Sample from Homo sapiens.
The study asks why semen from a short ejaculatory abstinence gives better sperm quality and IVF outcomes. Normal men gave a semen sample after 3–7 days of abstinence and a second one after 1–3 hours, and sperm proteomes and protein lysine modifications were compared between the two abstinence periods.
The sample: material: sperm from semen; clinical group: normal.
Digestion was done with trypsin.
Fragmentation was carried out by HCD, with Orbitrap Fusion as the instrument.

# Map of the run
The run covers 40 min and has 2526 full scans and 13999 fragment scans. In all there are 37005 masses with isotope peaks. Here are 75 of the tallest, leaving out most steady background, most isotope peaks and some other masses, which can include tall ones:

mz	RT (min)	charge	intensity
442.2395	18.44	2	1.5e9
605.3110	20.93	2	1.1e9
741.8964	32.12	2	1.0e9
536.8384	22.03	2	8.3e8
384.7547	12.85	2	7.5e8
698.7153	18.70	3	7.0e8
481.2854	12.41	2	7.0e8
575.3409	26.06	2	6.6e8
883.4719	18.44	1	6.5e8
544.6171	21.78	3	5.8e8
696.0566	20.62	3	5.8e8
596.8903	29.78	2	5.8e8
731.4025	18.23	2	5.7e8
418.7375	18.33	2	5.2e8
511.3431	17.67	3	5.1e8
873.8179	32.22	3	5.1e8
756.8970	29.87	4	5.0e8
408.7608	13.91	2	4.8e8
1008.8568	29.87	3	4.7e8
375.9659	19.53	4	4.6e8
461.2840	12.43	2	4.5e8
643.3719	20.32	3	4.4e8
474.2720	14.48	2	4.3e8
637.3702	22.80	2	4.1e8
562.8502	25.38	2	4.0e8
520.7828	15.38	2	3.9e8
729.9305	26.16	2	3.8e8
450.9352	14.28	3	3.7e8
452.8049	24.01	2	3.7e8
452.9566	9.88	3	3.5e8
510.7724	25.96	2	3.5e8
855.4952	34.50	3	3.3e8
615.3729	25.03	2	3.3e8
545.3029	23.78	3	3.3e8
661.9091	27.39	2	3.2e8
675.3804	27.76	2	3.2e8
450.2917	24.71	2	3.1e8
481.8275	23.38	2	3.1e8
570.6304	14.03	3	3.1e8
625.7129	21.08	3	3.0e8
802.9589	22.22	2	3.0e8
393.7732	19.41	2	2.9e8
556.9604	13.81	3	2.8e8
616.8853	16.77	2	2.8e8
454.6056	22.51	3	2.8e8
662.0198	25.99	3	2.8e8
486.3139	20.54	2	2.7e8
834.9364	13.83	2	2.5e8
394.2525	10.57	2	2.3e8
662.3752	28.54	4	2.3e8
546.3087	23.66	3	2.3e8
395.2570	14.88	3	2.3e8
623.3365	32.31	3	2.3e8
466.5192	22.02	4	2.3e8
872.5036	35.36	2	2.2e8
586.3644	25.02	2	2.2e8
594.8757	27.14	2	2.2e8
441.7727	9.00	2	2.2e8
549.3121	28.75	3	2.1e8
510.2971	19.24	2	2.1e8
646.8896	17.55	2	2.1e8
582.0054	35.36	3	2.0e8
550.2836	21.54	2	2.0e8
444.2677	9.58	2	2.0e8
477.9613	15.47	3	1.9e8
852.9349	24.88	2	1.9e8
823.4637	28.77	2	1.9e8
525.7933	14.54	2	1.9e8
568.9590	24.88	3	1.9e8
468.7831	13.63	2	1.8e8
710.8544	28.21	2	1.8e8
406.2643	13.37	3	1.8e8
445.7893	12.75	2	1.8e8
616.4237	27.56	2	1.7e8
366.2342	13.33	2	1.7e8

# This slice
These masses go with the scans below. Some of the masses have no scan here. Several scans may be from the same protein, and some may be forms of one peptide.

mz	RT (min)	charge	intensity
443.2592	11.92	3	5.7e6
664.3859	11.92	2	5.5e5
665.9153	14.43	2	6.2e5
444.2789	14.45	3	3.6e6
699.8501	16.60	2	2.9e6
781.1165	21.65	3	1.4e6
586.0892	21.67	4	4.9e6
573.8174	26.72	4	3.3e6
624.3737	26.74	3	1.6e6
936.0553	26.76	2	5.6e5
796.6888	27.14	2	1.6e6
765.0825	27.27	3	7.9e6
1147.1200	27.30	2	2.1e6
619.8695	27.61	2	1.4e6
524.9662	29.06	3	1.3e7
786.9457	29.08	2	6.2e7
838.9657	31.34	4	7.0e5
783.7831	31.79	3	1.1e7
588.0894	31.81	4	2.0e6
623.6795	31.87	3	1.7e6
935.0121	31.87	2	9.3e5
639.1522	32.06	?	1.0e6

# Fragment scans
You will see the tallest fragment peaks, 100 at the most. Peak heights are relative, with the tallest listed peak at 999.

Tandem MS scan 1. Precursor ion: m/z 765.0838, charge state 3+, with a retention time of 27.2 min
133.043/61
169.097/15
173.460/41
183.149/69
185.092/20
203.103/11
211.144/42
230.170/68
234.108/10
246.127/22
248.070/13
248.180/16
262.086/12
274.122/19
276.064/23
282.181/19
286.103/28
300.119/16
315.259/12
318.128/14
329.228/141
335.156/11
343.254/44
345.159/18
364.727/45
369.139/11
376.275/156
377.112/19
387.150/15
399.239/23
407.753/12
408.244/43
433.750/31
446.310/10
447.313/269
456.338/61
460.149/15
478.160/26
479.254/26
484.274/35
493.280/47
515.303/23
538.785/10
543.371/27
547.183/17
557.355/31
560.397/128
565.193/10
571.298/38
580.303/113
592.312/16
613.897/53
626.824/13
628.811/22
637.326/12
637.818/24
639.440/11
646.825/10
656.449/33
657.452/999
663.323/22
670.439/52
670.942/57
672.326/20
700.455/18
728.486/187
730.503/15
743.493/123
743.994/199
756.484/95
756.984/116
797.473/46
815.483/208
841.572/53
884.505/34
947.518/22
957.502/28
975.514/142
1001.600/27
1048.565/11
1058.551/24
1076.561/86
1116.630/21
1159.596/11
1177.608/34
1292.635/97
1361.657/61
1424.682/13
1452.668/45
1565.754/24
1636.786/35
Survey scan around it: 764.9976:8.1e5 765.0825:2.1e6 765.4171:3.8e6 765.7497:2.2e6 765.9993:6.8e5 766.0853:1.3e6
Possible identities:
  [+229.1629]-IISNASC[+57.0215]TTN[+0.9840]C[+57.0215]LAPLAK[+229.1629] (0.99)
Protein: Glyceraldehyde-3-phosphate dehydrogenase (GAPDH, P04406)
Fragment matches: 376.275 = y1; 447.313 = y2; 560.397 = y3; 657.452 = y4; 329.228 = y4++; 728.486 = y5; 841.572 = y6; 1001.600 = y7; 1116.630 = y8; 343.254 = b1; 456.338 = b2; 543.371 = b3; 815.483 = b6; 975.514 = b7; 1076.561 = b8; 1177.608 = b9; 1292.635 = b10; 1452.668 = b11; 1565.754 = b12; 1636.786 = b13; 639.440 = y4-H2O; 797.473 = b6-H2O; 957.502 = b7-H2O; 1058.551 = b8-H2O; 1159.596 = b9-H2O; 315.259 = a1; 947.518 = a7; 1048.565 = a8; 169.097 = internal AP; 183.149 = internal PL-CO; 185.092 = internal TT-H2O; 203.103 = internal TT; 211.144 = internal PL; 246.127 = internal C[+57.0215]L-CO; 248.070 = internal SC[+57.0215]; 262.086 = internal C[+57.0215]T; 274.122 = internal C[+57.0215]L; 276.064 = internal N[+0.9840]C[+57.0215]; 282.181 = internal LAP; 300.119 = internal TTN[+0.9840]-H2O; 318.128 = internal TTN[+0.9840]; 345.159 = internal C[+57.0215]LA; 377.112 = internal TN[+0.9840]C[+57.0215]; 478.160 = internal C[+57.0215]TTN[+0.9840]; 133.043 = imm C(cam); 230.170 = tag ion

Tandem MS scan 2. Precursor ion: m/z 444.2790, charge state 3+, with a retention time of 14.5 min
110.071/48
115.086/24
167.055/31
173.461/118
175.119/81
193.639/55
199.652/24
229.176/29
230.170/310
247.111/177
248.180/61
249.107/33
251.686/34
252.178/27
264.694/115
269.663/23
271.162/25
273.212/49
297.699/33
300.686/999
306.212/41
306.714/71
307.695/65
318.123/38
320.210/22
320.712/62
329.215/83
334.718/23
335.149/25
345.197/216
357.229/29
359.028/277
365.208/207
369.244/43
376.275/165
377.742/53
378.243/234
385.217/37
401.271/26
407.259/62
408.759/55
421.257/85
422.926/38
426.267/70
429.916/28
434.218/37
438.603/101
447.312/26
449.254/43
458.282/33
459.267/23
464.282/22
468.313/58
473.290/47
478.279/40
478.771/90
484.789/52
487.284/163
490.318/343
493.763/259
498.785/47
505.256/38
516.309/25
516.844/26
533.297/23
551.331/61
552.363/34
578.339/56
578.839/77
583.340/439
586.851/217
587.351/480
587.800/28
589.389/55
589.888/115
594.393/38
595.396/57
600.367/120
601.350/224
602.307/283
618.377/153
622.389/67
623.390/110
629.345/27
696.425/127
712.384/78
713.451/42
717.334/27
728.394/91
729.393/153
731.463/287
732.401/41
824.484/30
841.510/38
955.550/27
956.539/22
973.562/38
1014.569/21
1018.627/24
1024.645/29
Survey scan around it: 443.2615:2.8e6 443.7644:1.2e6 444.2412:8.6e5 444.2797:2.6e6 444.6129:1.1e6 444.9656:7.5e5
Possible identities:
  [+229.1629]-RVDIQNK[+229.1629] (0.98)
Protein: Transcriptional activator protein Pur-alpha (PURA, Q00577)
Fragment matches: 376.275 = y1; 490.318 = y2; 618.377 = y3; 731.463 = y4; 193.639 = b1++; 600.367 = b3; 300.686 = b3++; 713.451 = b4; 357.229 = b4++; 841.510 = b5; 421.257 = b5++; 955.550 = b6; 478.279 = b6++; 601.350 = y3-NH3; 468.313 = b2-NH3; 583.340 = b3-NH3; 696.425 = b4-NH3; 824.484 = b5-NH3; 438.603 = parent-NH3+++; 230.170 = tag ion

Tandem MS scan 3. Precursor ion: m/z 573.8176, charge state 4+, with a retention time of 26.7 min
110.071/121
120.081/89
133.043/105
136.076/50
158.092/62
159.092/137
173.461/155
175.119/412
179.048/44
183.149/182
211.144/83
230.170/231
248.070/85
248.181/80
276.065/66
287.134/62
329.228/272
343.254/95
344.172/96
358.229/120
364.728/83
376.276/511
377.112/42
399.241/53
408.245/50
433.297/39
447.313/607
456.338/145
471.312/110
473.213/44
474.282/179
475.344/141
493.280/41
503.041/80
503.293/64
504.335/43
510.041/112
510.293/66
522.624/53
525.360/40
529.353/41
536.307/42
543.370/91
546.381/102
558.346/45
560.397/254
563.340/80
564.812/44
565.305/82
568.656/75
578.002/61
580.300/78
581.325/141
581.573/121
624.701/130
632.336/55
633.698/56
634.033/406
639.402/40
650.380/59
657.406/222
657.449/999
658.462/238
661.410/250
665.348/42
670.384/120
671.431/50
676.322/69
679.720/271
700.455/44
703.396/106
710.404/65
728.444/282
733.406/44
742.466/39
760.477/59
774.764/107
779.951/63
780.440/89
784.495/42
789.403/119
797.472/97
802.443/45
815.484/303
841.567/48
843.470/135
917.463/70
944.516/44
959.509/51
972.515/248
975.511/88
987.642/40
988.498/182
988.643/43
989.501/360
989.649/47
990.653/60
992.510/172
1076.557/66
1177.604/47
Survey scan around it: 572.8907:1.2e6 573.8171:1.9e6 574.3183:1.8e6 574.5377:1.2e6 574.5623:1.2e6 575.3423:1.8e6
Relative to scan 1, this peptide measures about 0.99 Da lighter. The peaks in common include scan 1's b8, b9, y1, y2, y3, y4, y4++ and y6.
Possible identities:
  [+229.1629]-IISNASC[+57.0215]TTNC[+57.0215]LAPLAK[+229.1629] (0.99)
Protein: Glyceraldehyde-3-phosphate dehydrogenase (GAPDH, P04406)
Fragment matches: 376.276 = y1; 447.313 = y2; 560.397 = y3; 657.449 = y4; 329.228 = y4++; 841.567 = y6; 343.254 = b1; 456.338 = b2; 543.370 = b3; 657.406 = b4; 728.444 = b5; 815.484 = b6; 975.511 = b7; 1076.557 = b8; 1177.604 = b9; 525.360 = b3-H2O; 639.402 = b4-H2O; 797.472 = b6-H2O; 700.455 = a5; 133.043 = imm C(cam); 230.170 = tag ion

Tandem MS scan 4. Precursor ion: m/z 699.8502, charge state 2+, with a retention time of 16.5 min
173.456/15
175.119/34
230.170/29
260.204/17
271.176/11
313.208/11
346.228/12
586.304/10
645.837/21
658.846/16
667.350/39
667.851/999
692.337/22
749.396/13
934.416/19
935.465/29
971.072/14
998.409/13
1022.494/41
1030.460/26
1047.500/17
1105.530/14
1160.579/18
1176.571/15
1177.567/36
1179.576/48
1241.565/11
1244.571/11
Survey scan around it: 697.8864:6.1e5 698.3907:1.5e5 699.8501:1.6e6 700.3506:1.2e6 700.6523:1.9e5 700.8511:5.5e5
Possible identities:
  [+229.1629]-M[+15.9949]SGETSC[+57.0215]ILR (0.90)
Protein: Solute carrier organic anion transporter family member 6A1 (SLCO6A1, Q86UG4)
Fragment matches: 175.119 = y1; 749.396 = y6; 935.465 = y8; 1022.494 = y9; 998.409 = b7; 271.176 = y2-NH3; 586.304 = b4-CH4SO; 934.416 = b7-CH4SO; 1047.500 = b8-CH4SO; 1160.579 = b9-CH4SO; 667.851 = parent-CH4SO++; 230.170 = tag ion

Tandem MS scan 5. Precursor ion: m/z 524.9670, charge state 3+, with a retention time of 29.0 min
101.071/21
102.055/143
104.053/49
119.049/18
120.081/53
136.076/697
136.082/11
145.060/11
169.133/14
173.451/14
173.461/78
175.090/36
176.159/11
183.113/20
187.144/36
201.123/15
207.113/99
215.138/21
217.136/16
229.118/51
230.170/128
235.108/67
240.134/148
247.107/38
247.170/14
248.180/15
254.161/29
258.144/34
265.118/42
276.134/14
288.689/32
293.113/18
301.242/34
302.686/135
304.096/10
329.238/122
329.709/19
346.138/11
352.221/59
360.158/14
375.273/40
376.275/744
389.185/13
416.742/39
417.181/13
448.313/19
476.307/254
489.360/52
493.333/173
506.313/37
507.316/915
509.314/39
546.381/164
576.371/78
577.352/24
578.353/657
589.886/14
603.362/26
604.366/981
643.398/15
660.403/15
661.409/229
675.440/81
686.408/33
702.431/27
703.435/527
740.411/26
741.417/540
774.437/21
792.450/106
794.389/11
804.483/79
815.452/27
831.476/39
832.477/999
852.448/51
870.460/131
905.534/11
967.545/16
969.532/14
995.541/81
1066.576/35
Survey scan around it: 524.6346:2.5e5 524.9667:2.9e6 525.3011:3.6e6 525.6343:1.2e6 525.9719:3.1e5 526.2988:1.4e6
Possible identities:
  [+229.1629]-VFQVEYAMK[+229.1629] (0.99)
Protein: Proteasome subunit alpha type-3 (PSMA3, P25788)
Fragment matches: 376.275 = y1; 507.316 = y2; 254.161 = y2++; 578.353 = y3; 741.417 = y4; 870.460 = y5; 969.532 = y6; 329.238 = b1; 476.307 = b2; 604.366 = b3; 703.435 = b4; 832.477 = b5; 995.541 = b6; 1066.576 = b7; 852.448 = y5-H2O; 686.408 = b4-NH3; 815.452 = b5-NH3; 301.242 = a1; 448.313 = a2; 576.371 = a3; 675.440 = a4; 804.483 = a5; 967.545 = a6; 201.123 = internal VE-CO; 207.113 = internal YA-CO; 229.118 = internal VE; 235.108 = internal YA; 265.118 = internal EY-CO; 276.134 = internal FQ; 293.113 = internal EY; 101.071 = imm Q; 102.055 = imm E; 104.053 = imm M; 120.081 = imm F; 136.076 = imm Y; 230.170 = tag ion

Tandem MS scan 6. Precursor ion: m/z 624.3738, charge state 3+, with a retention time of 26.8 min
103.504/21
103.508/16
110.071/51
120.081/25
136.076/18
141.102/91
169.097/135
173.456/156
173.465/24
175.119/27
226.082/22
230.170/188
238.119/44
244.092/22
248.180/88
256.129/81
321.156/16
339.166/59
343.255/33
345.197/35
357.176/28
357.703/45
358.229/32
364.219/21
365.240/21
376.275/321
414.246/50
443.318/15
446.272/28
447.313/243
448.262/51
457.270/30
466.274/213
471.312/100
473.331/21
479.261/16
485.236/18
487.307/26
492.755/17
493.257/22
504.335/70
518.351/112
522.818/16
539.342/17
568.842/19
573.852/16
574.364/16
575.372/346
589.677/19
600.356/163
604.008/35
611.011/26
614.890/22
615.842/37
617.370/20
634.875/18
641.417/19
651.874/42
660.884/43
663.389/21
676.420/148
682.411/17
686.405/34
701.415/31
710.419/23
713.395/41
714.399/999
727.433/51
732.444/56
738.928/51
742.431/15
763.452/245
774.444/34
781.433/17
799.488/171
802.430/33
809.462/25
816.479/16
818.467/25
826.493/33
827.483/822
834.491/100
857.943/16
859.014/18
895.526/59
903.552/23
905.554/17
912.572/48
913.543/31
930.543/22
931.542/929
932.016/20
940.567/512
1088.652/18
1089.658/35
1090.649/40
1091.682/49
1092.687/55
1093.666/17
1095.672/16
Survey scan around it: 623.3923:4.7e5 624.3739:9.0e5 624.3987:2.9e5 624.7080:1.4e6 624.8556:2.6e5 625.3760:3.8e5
Possible identities:
  [+229.1629]-GALQ[+0.9840]NIIPASTGAAK[+229.1629] (0.90)
  [+229.1629]-GALQN[+0.9840]IIPASTGAAK[+229.1629] (0.05)
Protein: Glyceraldehyde-3-phosphate dehydrogenase (GAPDH, P04406)
Fragment matches, taking the likeliest candidate: 376.275 = y1; 447.313 = y2; 518.351 = y3; 575.372 = y4; 676.420 = y5; 763.452 = y6; 834.491 = y7; 931.542 = y8; 466.274 = y8++; 522.818 = y9++; 358.229 = b2; 471.312 = b3; 600.356 = b4; 714.399 = b5; 827.483 = b6; 940.567 = b7; 816.479 = y7-H2O; 457.270 = y8-H2O++; 1090.649 = b9-H2O; 443.318 = a3; 686.405 = a5; 799.488 = a6; 912.572 = a7; 141.102 = internal PA-CO; 169.097 = internal PA; 238.119 = internal PAS-H2O; 244.092 = internal Q[+0.9840]N; 256.129 = internal PAS; 357.176 = internal LQ[+0.9840]N; 485.236 = internal PASTGA; 230.170 = tag ion

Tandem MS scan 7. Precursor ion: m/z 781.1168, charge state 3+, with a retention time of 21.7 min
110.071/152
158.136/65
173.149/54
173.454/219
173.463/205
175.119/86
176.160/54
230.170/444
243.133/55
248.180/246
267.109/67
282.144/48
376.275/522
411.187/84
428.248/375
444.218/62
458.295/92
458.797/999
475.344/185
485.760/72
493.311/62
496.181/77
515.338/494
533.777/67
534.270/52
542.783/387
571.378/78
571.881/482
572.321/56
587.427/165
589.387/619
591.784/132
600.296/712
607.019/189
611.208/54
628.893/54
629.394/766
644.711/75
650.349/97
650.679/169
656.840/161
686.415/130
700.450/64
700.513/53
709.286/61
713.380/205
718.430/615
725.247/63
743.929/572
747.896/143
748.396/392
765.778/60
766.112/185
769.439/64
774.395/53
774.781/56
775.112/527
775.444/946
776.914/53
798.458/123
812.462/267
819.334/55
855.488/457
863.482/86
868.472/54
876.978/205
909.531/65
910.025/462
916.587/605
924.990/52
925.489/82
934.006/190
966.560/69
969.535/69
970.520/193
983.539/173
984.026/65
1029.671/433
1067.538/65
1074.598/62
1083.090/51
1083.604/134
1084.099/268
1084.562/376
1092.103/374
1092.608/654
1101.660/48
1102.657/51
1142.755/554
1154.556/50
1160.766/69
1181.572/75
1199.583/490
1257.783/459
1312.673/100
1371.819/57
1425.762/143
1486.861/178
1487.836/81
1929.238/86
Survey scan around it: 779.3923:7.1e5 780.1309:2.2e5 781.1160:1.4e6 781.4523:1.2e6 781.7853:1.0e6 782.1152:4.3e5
Possible identities:
  [+229.1629]-K[+229.1629]LTDIIN[+0.9840]NDHENVK[+229.1629] (0.99)
Protein: Glycerol-3-phosphate dehydrogenase 1-like protein (GPD1L, Q8N335)
Fragment matches: 376.275 = y1; 475.344 = y2; 589.387 = y3; 718.430 = y4; 855.488 = y5; 428.248 = y5++; 970.520 = y6; 485.760 = y6++; 1084.562 = y7; 542.783 = y7++; 1199.583 = y8; 600.296 = y8++; 1312.673 = y9; 656.840 = y9++; 1425.762 = y10; 713.380 = y10++; 587.427 = b1; 700.513 = b2; 916.587 = b4; 458.797 = b4++; 1029.671 = b5; 515.338 = b5++; 1142.755 = b6; 571.881 = b6++; 1257.783 = b7; 629.394 = b7++; 1371.819 = b8; 686.415 = b8++; 1486.861 = b9; 743.929 = b9++; 812.462 = b10++; 876.978 = b11++; 934.006 = b12++; 983.539 = b13++; 571.378 = y3-H2O; 1067.538 = y7-NH3; 533.777 = y7-H2O++; 534.270 = y7-NH3++; 1181.572 = y8-H2O; 591.784 = y8-NH3++; 868.472 = b11-NH3++; 924.990 = b12-H2O++; 925.489 = b12-NH3++; 775.112 = parent-H2O+++; 775.444 = parent-NH3+++; 267.109 = internal HE; 496.181 = internal NDHE; 110.071 = imm H; 230.170 = tag ion

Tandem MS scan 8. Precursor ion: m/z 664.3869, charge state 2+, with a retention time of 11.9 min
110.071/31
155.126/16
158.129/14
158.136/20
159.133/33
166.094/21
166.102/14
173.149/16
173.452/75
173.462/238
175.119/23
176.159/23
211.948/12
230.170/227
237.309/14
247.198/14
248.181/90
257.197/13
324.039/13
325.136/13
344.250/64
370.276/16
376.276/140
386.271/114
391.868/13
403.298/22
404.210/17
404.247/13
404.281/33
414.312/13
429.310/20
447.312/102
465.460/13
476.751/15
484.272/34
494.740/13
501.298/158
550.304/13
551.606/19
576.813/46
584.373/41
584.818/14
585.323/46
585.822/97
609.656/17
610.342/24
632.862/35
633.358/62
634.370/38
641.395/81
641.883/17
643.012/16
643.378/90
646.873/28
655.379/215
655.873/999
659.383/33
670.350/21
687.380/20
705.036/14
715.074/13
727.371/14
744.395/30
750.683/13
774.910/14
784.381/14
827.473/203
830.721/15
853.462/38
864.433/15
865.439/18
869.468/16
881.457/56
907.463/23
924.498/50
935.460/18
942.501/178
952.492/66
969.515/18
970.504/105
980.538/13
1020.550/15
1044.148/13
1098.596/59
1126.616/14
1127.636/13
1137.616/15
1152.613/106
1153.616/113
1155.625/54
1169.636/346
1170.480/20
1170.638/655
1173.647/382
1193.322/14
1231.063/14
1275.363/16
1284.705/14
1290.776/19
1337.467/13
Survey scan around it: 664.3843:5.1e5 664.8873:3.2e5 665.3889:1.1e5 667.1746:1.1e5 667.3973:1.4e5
Possible identities:
  [+229.1629]-RDWGHAK[+229.1629] (0.99)
Protein: GDP-mannose 4,6 dehydratase (GMDS, O60547)
Fragment matches: 376.276 = y1; 447.312 = y2; 584.373 = y3; 641.395 = y4; 827.473 = y5; 942.501 = y6; 386.271 = b1; 501.298 = b2; 687.380 = b3; 744.395 = b4; 881.457 = b5; 952.492 = b6; 476.751 = b6++; 924.498 = y6-H2O; 484.272 = b2-NH3; 670.350 = b3-NH3; 727.371 = b4-NH3; 864.433 = b5-NH3; 935.460 = b6-NH3; 659.383 = a3; 853.462 = a5; 655.379 = parent-H2O++; 655.873 = parent-NH3++; 110.071 = imm H; 230.170 = tag ion

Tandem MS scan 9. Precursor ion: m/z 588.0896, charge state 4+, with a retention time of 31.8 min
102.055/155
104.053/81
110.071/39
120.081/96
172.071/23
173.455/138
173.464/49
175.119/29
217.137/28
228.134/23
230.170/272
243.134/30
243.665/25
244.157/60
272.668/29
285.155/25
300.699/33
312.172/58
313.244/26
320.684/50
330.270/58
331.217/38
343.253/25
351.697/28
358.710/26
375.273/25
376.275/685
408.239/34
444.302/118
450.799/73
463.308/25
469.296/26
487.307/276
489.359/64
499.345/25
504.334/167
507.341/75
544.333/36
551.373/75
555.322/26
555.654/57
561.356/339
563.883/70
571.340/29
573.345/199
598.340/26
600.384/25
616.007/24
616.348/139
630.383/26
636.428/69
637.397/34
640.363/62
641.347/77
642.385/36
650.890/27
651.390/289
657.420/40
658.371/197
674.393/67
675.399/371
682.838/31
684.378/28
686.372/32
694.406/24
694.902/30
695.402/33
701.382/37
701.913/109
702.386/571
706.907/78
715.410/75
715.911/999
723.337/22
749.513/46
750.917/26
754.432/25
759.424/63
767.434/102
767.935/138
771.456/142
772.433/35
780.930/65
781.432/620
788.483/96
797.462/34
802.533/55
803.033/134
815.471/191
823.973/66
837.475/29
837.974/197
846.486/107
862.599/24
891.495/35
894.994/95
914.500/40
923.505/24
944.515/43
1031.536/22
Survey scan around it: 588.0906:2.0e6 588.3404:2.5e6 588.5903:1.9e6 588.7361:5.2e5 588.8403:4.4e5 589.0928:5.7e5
Possible identities:
  [+229.1629]-TIEELEK[+229.1629]EMLNGQK[+229.1629] (0.99)
Protein: Glycerol-3-phosphate dehydrogenase 1-like protein (GPD1L, Q8N335)
Fragment matches: 376.275 = y1; 504.334 = y2; 561.356 = y3; 675.399 = y4; 788.483 = y5; 767.935 = y9++; 331.217 = b1; 444.302 = b2; 573.345 = b3; 702.386 = b4; 815.471 = b5; 944.515 = b6; 651.390 = b7++; 715.911 = b8++; 781.432 = b9++; 837.974 = b10++; 894.994 = b11++; 923.505 = b12++; 487.307 = y2-NH3; 244.157 = y2-NH3++; 544.333 = y3-NH3; 272.668 = y3-NH3++; 658.371 = y4-NH3; 771.456 = y5-NH3; 1031.536 = y7-NH3; 694.406 = y8-H2O++; 694.902 = y8-NH3++; 759.424 = y9-NH3++; 684.378 = b4-H2O; 797.462 = b5-H2O; 642.385 = b7-H2O++; 706.907 = b8-H2O++; 772.433 = b9-H2O++; 914.500 = b12-H2O++; 674.393 = a4; 172.071 = internal NG; 228.134 = internal LN; 243.134 = internal IE; 285.155 = internal LNG; 598.340 = internal EK[+229.1629]E-H2O; 616.348 = internal EK[+229.1629]E; 102.055 = imm E; 104.053 = imm M; 230.170 = tag ion; 695.402 = y8-NH3++ 13C

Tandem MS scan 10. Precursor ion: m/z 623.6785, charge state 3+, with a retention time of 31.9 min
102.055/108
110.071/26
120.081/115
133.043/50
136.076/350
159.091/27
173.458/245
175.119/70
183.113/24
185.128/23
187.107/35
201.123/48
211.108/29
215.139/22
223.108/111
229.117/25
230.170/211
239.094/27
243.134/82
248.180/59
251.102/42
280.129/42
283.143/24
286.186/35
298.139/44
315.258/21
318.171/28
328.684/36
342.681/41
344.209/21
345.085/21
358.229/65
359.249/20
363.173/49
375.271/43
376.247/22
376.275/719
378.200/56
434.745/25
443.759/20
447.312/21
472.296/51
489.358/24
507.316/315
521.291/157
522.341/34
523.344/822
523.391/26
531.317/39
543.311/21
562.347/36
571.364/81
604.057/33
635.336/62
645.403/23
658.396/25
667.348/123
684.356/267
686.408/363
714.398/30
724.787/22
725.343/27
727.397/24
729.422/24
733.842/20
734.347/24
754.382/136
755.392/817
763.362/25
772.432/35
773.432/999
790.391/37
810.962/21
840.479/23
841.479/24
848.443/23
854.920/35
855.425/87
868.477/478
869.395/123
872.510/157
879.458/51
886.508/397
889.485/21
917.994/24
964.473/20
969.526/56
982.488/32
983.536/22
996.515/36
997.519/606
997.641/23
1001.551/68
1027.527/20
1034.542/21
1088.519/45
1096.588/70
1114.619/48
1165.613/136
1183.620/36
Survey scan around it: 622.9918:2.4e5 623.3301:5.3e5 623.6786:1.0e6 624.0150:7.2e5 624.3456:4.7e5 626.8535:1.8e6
Possible identities:
  [+229.1629]-QYYALEVSYFK[+229.1629] (0.99)
Protein: COP9 signalosome complex subunit 5 (COPS5, Q92905)
Fragment matches: 376.275 = y1; 523.344 = y2; 686.408 = y3; 773.432 = y4; 872.510 = y5; 1001.551 = y6; 358.229 = b1; 521.291 = b2; 684.356 = b3; 755.392 = b4; 868.477 = b5; 997.519 = b6; 1096.588 = b7; 1183.620 = b8; 359.249 = y1-NH3; 983.536 = y6-H2O; 1165.613 = b8-H2O; 727.397 = a4; 840.479 = a5; 969.526 = a6; 185.128 = internal AL; 187.107 = internal VS; 201.123 = internal EV-CO; 211.108 = internal EV-H2O; 215.139 = internal LE-CO; 223.108 = internal SY-CO; 229.117 = internal EV; 243.134 = internal LE; 251.102 = internal SY; 102.055 = imm E; 120.081 = imm F; 136.076 = imm Y; 230.170 = tag ion; 841.479 = a5 13C
Another precursor seems to contribute: [+229.1629]-EIVSDLIDSC[+57.0215]MK[+229.1629], 3+, precursor 623.34. Ions: 472.296 = b2; 507.316 = y2; 571.364 = b3; 658.396 = b4; 667.348 = y3; 754.382 = y4; 886.508 = b6; 982.488 = y6; 1114.619 = b8

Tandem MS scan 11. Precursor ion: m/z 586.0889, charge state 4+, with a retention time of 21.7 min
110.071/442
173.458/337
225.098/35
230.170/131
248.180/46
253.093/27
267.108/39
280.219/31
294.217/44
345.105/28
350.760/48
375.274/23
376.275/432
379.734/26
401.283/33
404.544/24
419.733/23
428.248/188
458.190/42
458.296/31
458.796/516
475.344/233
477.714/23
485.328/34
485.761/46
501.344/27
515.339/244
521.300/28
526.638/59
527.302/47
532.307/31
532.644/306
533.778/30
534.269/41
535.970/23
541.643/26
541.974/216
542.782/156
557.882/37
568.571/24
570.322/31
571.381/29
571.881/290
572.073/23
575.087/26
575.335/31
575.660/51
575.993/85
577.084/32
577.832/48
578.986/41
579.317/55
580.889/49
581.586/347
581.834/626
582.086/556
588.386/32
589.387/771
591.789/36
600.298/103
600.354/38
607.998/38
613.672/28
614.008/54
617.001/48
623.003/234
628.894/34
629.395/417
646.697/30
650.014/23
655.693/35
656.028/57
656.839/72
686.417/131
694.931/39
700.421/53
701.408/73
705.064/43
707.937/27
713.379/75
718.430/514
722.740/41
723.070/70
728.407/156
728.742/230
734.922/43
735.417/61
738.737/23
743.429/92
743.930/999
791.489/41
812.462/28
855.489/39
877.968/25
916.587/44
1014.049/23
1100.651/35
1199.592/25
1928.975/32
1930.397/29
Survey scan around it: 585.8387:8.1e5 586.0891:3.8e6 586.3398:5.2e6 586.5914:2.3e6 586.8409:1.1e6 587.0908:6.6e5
The same neutral mass as scan 7, in a different charge state and at about the same time. The peaks in common include that scan's y5, y5++, y6++, y7++, y8, y8++, y9++ and y10++.
Possible identities:
  [+229.1629]-K[+229.1629]LTDIIN[+0.9840]NDHENVK[+229.1629] (0.98)
Protein: Glycerol-3-phosphate dehydrogenase 1-like protein (GPD1L, Q8N335)
Fragment matches: 376.275 = y1; 475.344 = y2; 589.387 = y3; 718.430 = y4; 855.489 = y5; 428.248 = y5++; 485.761 = y6++; 542.782 = y7++; 1199.592 = y8; 600.298 = y8++; 656.839 = y9++; 713.379 = y10++; 294.217 = b1++; 350.760 = b2++; 401.283 = b3++; 916.587 = b4; 458.796 = b4++; 515.339 = b5++; 571.881 = b6++; 629.395 = b7++; 686.417 = b8++; 743.930 = b9++; 812.462 = b10++; 541.974 = b10+++; 623.003 = b12+++; 656.028 = b13+++; 700.421 = y4-H2O; 701.408 = y4-NH3; 419.733 = y5-NH3++; 533.778 = y7-H2O++; 534.269 = y7-NH3++; 734.922 = b9-H2O++; 735.417 = b9-NH3++; 581.586 = parent-H2O++++; 581.834 = parent-NH3++++; 225.098 = internal DH-CO; 253.093 = internal DH; 267.108 = internal HE; 345.105 = internal N[+0.9840]ND; 458.190 = internal IN[+0.9840]ND; 110.071 = imm H; 230.170 = tag ion; 582.086 = parent-NH3++++ 13C

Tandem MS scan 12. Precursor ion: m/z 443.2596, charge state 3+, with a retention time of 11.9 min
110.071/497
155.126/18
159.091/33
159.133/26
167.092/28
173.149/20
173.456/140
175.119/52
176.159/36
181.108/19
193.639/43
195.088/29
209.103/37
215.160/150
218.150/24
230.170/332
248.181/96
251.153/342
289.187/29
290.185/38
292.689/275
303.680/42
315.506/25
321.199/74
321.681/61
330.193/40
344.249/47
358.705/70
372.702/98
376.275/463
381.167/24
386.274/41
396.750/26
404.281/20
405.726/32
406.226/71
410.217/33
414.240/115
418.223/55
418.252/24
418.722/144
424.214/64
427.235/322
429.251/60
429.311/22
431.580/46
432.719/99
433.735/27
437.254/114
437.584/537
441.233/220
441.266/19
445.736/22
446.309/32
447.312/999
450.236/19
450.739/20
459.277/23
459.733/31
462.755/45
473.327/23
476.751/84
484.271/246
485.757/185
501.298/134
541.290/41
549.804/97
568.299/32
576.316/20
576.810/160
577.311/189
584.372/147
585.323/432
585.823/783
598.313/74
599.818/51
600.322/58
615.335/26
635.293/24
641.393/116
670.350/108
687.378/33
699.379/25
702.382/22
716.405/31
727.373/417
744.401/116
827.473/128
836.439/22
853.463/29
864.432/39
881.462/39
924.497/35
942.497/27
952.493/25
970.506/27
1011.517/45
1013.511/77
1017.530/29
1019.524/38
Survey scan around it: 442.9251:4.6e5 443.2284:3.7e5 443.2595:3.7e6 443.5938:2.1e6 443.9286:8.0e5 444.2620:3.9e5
Same neutral mass as scan 8, at another charge and at about the same time. Shared peaks include scan 8's b6, b6++, y1, y2, y3, y4, y5 and y6.
Possible identities:
  [+229.1629]-RDWGHAK[+229.1629] (0.99)
Protein: GDP-mannose 4,6 dehydratase (GMDS, O60547)
Fragment matches: 376.275 = y1; 447.312 = y2; 584.372 = y3; 292.689 = y3++; 641.393 = y4; 321.199 = y4++; 827.473 = y5; 414.240 = y5++; 942.497 = y6; 386.274 = b1; 193.639 = b1++; 501.298 = b2; 251.153 = b2++; 687.378 = b3; 744.401 = b4; 372.702 = b4++; 881.462 = b5; 441.233 = b5++; 952.493 = b6; 476.751 = b6++; 405.726 = y5-NH3++; 924.497 = y6-H2O; 484.271 = b2-NH3; 670.350 = b3-NH3; 727.373 = b4-NH3; 864.432 = b5-NH3; 432.719 = b5-NH3++; 716.405 = a4; 853.463 = a5; 437.254 = parent-H2O+++; 437.584 = parent-NH3+++; 167.092 = internal GH-CO; 181.108 = internal HA-CO; 195.088 = internal GH; 209.103 = internal HA; 381.167 = internal WGH; 110.071 = imm H; 159.091 = imm W; 230.170 = tag ion

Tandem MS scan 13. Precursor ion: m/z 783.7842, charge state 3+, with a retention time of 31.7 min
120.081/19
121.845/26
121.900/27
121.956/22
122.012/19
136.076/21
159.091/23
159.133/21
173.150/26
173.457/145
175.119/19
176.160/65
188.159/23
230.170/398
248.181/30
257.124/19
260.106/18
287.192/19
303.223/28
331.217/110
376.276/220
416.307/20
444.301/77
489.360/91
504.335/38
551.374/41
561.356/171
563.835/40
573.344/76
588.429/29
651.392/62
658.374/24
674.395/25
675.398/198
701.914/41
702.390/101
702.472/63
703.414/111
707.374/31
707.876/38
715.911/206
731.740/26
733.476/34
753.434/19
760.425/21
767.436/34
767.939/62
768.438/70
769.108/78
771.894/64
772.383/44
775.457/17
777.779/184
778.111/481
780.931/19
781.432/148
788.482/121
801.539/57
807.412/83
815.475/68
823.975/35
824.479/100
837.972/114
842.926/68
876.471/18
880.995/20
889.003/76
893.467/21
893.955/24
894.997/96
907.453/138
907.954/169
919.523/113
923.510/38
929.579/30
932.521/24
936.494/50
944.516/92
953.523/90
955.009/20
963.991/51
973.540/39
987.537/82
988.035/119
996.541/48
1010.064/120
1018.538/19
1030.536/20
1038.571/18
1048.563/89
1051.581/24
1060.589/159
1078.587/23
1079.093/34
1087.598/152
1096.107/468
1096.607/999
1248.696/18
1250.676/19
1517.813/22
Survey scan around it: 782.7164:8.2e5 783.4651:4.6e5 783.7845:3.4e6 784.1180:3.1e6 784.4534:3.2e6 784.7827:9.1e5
Same neutral mass as scan 9, in a different charge state and at about the same time. Shared peaks include that scan's b11++, b12++, y1, y2, y3, y4, y5 and y9++.
Possible identities:
  [+229.1629]-TIEELEK[+229.1629]EMLNGQK[+229.1629] (0.99)
Protein: Glycerol-3-phosphate dehydrogenase 1-like protein (GPD1L, Q8N335)
Fragment matches: 376.276 = y1; 504.335 = y2; 561.356 = y3; 675.398 = y4; 788.482 = y5; 919.523 = y6; 1048.563 = y7; 703.414 = y8++; 767.939 = y9++; 824.479 = y10++; 889.003 = y11++; 953.523 = y12++; 1010.064 = y13++; 331.217 = b1; 444.301 = b2; 573.344 = b3; 702.390 = b4; 815.475 = b5; 944.516 = b6; 651.392 = b7++; 715.911 = b8++; 781.432 = b9++; 837.972 = b10++; 894.997 = b11++; 923.510 = b12++; 987.537 = b13++; 658.374 = y4-NH3; 303.223 = a1; 416.307 = a2; 674.395 = a4; 777.779 = parent-H2O+++; 778.111 = parent-NH3+++; 230.170 = tag ion; 768.438 = y9++ 13C; 988.035 = b13++ 13C

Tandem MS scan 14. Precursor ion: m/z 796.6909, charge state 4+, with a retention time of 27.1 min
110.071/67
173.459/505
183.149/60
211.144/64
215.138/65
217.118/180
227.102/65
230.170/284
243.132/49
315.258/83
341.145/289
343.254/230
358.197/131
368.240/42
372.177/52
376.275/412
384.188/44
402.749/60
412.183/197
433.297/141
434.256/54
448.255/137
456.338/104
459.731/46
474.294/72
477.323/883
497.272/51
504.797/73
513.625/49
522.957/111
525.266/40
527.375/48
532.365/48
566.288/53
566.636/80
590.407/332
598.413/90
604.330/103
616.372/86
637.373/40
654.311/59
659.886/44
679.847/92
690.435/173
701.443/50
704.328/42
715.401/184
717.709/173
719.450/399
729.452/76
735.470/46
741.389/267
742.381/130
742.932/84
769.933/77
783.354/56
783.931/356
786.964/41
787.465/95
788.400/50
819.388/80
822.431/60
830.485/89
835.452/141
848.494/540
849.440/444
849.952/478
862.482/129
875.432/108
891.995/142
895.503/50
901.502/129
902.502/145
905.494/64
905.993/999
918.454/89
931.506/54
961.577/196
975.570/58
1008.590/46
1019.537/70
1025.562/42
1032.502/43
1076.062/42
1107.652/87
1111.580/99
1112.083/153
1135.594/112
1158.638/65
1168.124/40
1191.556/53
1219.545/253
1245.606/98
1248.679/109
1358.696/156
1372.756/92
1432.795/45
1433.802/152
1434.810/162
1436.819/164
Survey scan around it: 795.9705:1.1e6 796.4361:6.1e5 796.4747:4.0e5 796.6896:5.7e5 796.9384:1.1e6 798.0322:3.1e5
Possible identities:
  [+229.1629]-LLAAHC[+57.0215]IVGHQHMIPENALEEITK[+229.1629] as its M+1 isotope (0.99)
Protein: Nuclear receptor-binding protein (NRBP1, Q9UHY1)
Fragment matches: 376.275 = y1; 477.323 = y2; 590.407 = y3; 719.450 = y4; 848.494 = y5; 961.577 = y6; 1372.756 = y10; 343.254 = b1; 456.338 = b2; 527.375 = b3; 598.413 = b4; 735.470 = b5; 368.240 = b5++; 895.503 = b6; 448.255 = b6++; 1008.590 = b7; 504.797 = b7++; 1107.652 = b8; 715.401 = b11++; 783.931 = b12++; 522.957 = b12+++; 566.636 = b13+++; 905.993 = b14++; 604.330 = b14+++; 1076.062 = b17++; 717.709 = b17+++; 1111.580 = b18++; 741.389 = b18+++; 1168.124 = b19++; 701.443 = y4-H2O; 830.485 = y5-H2O; 315.258 = a1; 183.149 = internal IP-CO; 211.144 = internal IP; 215.138 = internal IT; 227.102 = internal PE; 243.132 = internal LE; 341.145 = internal PEN; 372.177 = internal LEE; 412.183 = internal PENA; 525.266 = internal PENAL; 654.311 = internal PENALE; 110.071 = imm H; 230.170 = tag ion; 1112.083 = b18++ 13C

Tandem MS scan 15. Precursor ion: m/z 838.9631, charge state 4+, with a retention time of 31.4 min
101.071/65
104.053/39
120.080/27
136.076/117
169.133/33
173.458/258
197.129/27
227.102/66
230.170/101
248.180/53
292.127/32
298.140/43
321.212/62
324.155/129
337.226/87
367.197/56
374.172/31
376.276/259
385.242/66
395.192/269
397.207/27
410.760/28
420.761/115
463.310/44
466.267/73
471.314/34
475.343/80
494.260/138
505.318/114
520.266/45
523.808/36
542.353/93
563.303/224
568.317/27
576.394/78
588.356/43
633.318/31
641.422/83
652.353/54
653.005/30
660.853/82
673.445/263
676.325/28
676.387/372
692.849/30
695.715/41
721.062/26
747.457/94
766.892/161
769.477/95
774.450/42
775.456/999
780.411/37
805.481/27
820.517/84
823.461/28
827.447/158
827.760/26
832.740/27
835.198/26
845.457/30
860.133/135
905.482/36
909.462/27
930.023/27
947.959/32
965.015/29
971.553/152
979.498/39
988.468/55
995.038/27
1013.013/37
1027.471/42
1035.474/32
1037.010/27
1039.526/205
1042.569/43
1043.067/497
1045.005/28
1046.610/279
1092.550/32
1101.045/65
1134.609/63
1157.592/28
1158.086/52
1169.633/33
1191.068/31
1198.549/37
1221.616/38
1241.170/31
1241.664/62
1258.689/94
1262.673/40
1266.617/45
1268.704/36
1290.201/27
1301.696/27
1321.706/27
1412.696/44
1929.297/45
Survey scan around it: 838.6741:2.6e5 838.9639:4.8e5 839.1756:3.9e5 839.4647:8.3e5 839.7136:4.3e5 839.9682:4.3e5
Possible identities:
  [+229.1629]-AFDLVPPEAVPEQK[+229.1629]DPDPEFPTVK[+229.1629] (0.99)
Protein: Phosphopentomutase (PGM2, Q96G03)
Fragment matches: 376.276 = y1; 475.343 = y2; 576.394 = y3; 673.445 = y4; 337.226 = y4++; 820.517 = y5; 410.760 = y5++; 1046.610 = y7; 523.808 = y7++; 1258.689 = y9; 930.023 = y12++; 1043.067 = y14++; 695.715 = y14+++; 1241.170 = y18++; 860.133 = y19+++; 563.303 = b3; 676.387 = b4; 775.456 = b5; 1169.633 = b9; 1268.704 = b10; 1241.664 = y9-NH3; 747.457 = a5; 169.133 = internal VP-CO; 197.129 = internal VP; 227.102 = internal PE; 298.140 = internal PEA; 324.155 = internal PPE; 374.172 = internal PEF; 395.192 = internal PPEA; 397.207 = internal PEAV; 494.260 = internal PPEAV; 827.447 = internal PEQK[+229.1629]D; 101.071 = imm Q; 120.080 = imm F; 230.170 = tag ion
Another precursor seems to contribute: [+229.1629]-LQAVQAMYQISQEEHSQLQEQM[+15.9949]EK[+229.1629], 4+, precursor 838.43. Ions: 471.314 = b2; 505.318 = y2; 542.353 = b3; 641.422 = b4; 652.353 = y3; 769.477 = b5; 780.411 = y4; 909.462 = y5; 971.553 = b7; 1262.673 = b9

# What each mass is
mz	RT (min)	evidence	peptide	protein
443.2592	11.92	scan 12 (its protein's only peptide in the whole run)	[+229.1629]-RDWGHAK[+229.1629]	GMDS (rests on one peptide)
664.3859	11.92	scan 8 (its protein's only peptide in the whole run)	[+229.1629]-RDWGHAK[+229.1629]	GMDS (rests on one peptide)
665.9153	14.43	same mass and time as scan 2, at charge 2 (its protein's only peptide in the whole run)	[+229.1629]-RVDIQNK[+229.1629]	PURA (rests on one peptide)
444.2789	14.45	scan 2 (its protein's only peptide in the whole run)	[+229.1629]-RVDIQNK[+229.1629]	PURA (rests on one peptide)
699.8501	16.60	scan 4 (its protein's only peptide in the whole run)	[+229.1629]-M[+15.9949]SGETSC[+57.0215]ILR	SLCO6A1 (rests on one peptide)
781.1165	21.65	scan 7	[+229.1629]-K[+229.1629]LTDIIN[+0.9840]NDHENVK[+229.1629]	GPD1L
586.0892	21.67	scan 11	[+229.1629]-K[+229.1629]LTDIIN[+0.9840]NDHENVK[+229.1629]	GPD1L
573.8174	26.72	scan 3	[+229.1629]-IISNASC[+57.0215]TTNC[+57.0215]LAPLAK[+229.1629]	GAPDH
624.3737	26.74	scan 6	[+229.1629]-GALQ[+0.9840]NIIPASTGAAK[+229.1629] (site uncertain)	GAPDH
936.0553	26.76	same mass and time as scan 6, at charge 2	[+229.1629]-GALQ[+0.9840]NIIPASTGAAK[+229.1629] (site uncertain)	GAPDH
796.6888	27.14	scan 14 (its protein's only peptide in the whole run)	[+229.1629]-LLAAHC[+57.0215]IVGHQHMIPENALEEITK[+229.1629] as its M+1 isotope	NRBP1 (rests on one peptide)
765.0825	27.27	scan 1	[+229.1629]-IISNASC[+57.0215]TTN[+0.9840]C[+57.0215]LAPLAK[+229.1629]	GAPDH
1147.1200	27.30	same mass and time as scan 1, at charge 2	[+229.1629]-IISNASC[+57.0215]TTN[+0.9840]C[+57.0215]LAPLAK[+229.1629]	GAPDH
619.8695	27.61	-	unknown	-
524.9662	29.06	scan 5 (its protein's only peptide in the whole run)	[+229.1629]-VFQVEYAMK[+229.1629]	PSMA3 (rests on one peptide)
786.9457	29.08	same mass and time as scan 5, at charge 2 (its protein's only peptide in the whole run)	[+229.1629]-VFQVEYAMK[+229.1629]	PSMA3 (rests on one peptide)
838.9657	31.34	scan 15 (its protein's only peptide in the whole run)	[+229.1629]-AFDLVPPEAVPEQK[+229.1629]DPDPEFPTVK[+229.1629]	PGM2 (rests on one peptide)
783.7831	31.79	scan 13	[+229.1629]-TIEELEK[+229.1629]EMLNGQK[+229.1629]	GPD1L
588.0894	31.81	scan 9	[+229.1629]-TIEELEK[+229.1629]EMLNGQK[+229.1629]	GPD1L
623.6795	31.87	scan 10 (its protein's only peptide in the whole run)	[+229.1629]-QYYALEVSYFK[+229.1629]	COPS5 (rests on one peptide)
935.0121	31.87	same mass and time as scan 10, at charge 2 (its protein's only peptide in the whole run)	[+229.1629]-QYYALEVSYFK[+229.1629]	COPS5 (rests on one peptide)
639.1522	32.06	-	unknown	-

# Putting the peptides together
- Scans 1, 3 and 6: 2 peptides of Glyceraldehyde-3-phosphate dehydrogenase (GAPDH, P04406). These scans cover residues 146-162 and 201-215 of its 335 residues.
- Scans 7, 9, 11 and 13: 2 peptides of Glycerol-3-phosphate dehydrogenase 1-like protein (GPD1L, Q8N335). These scans cover residues 51-64 and 285-298 of its 351 residues.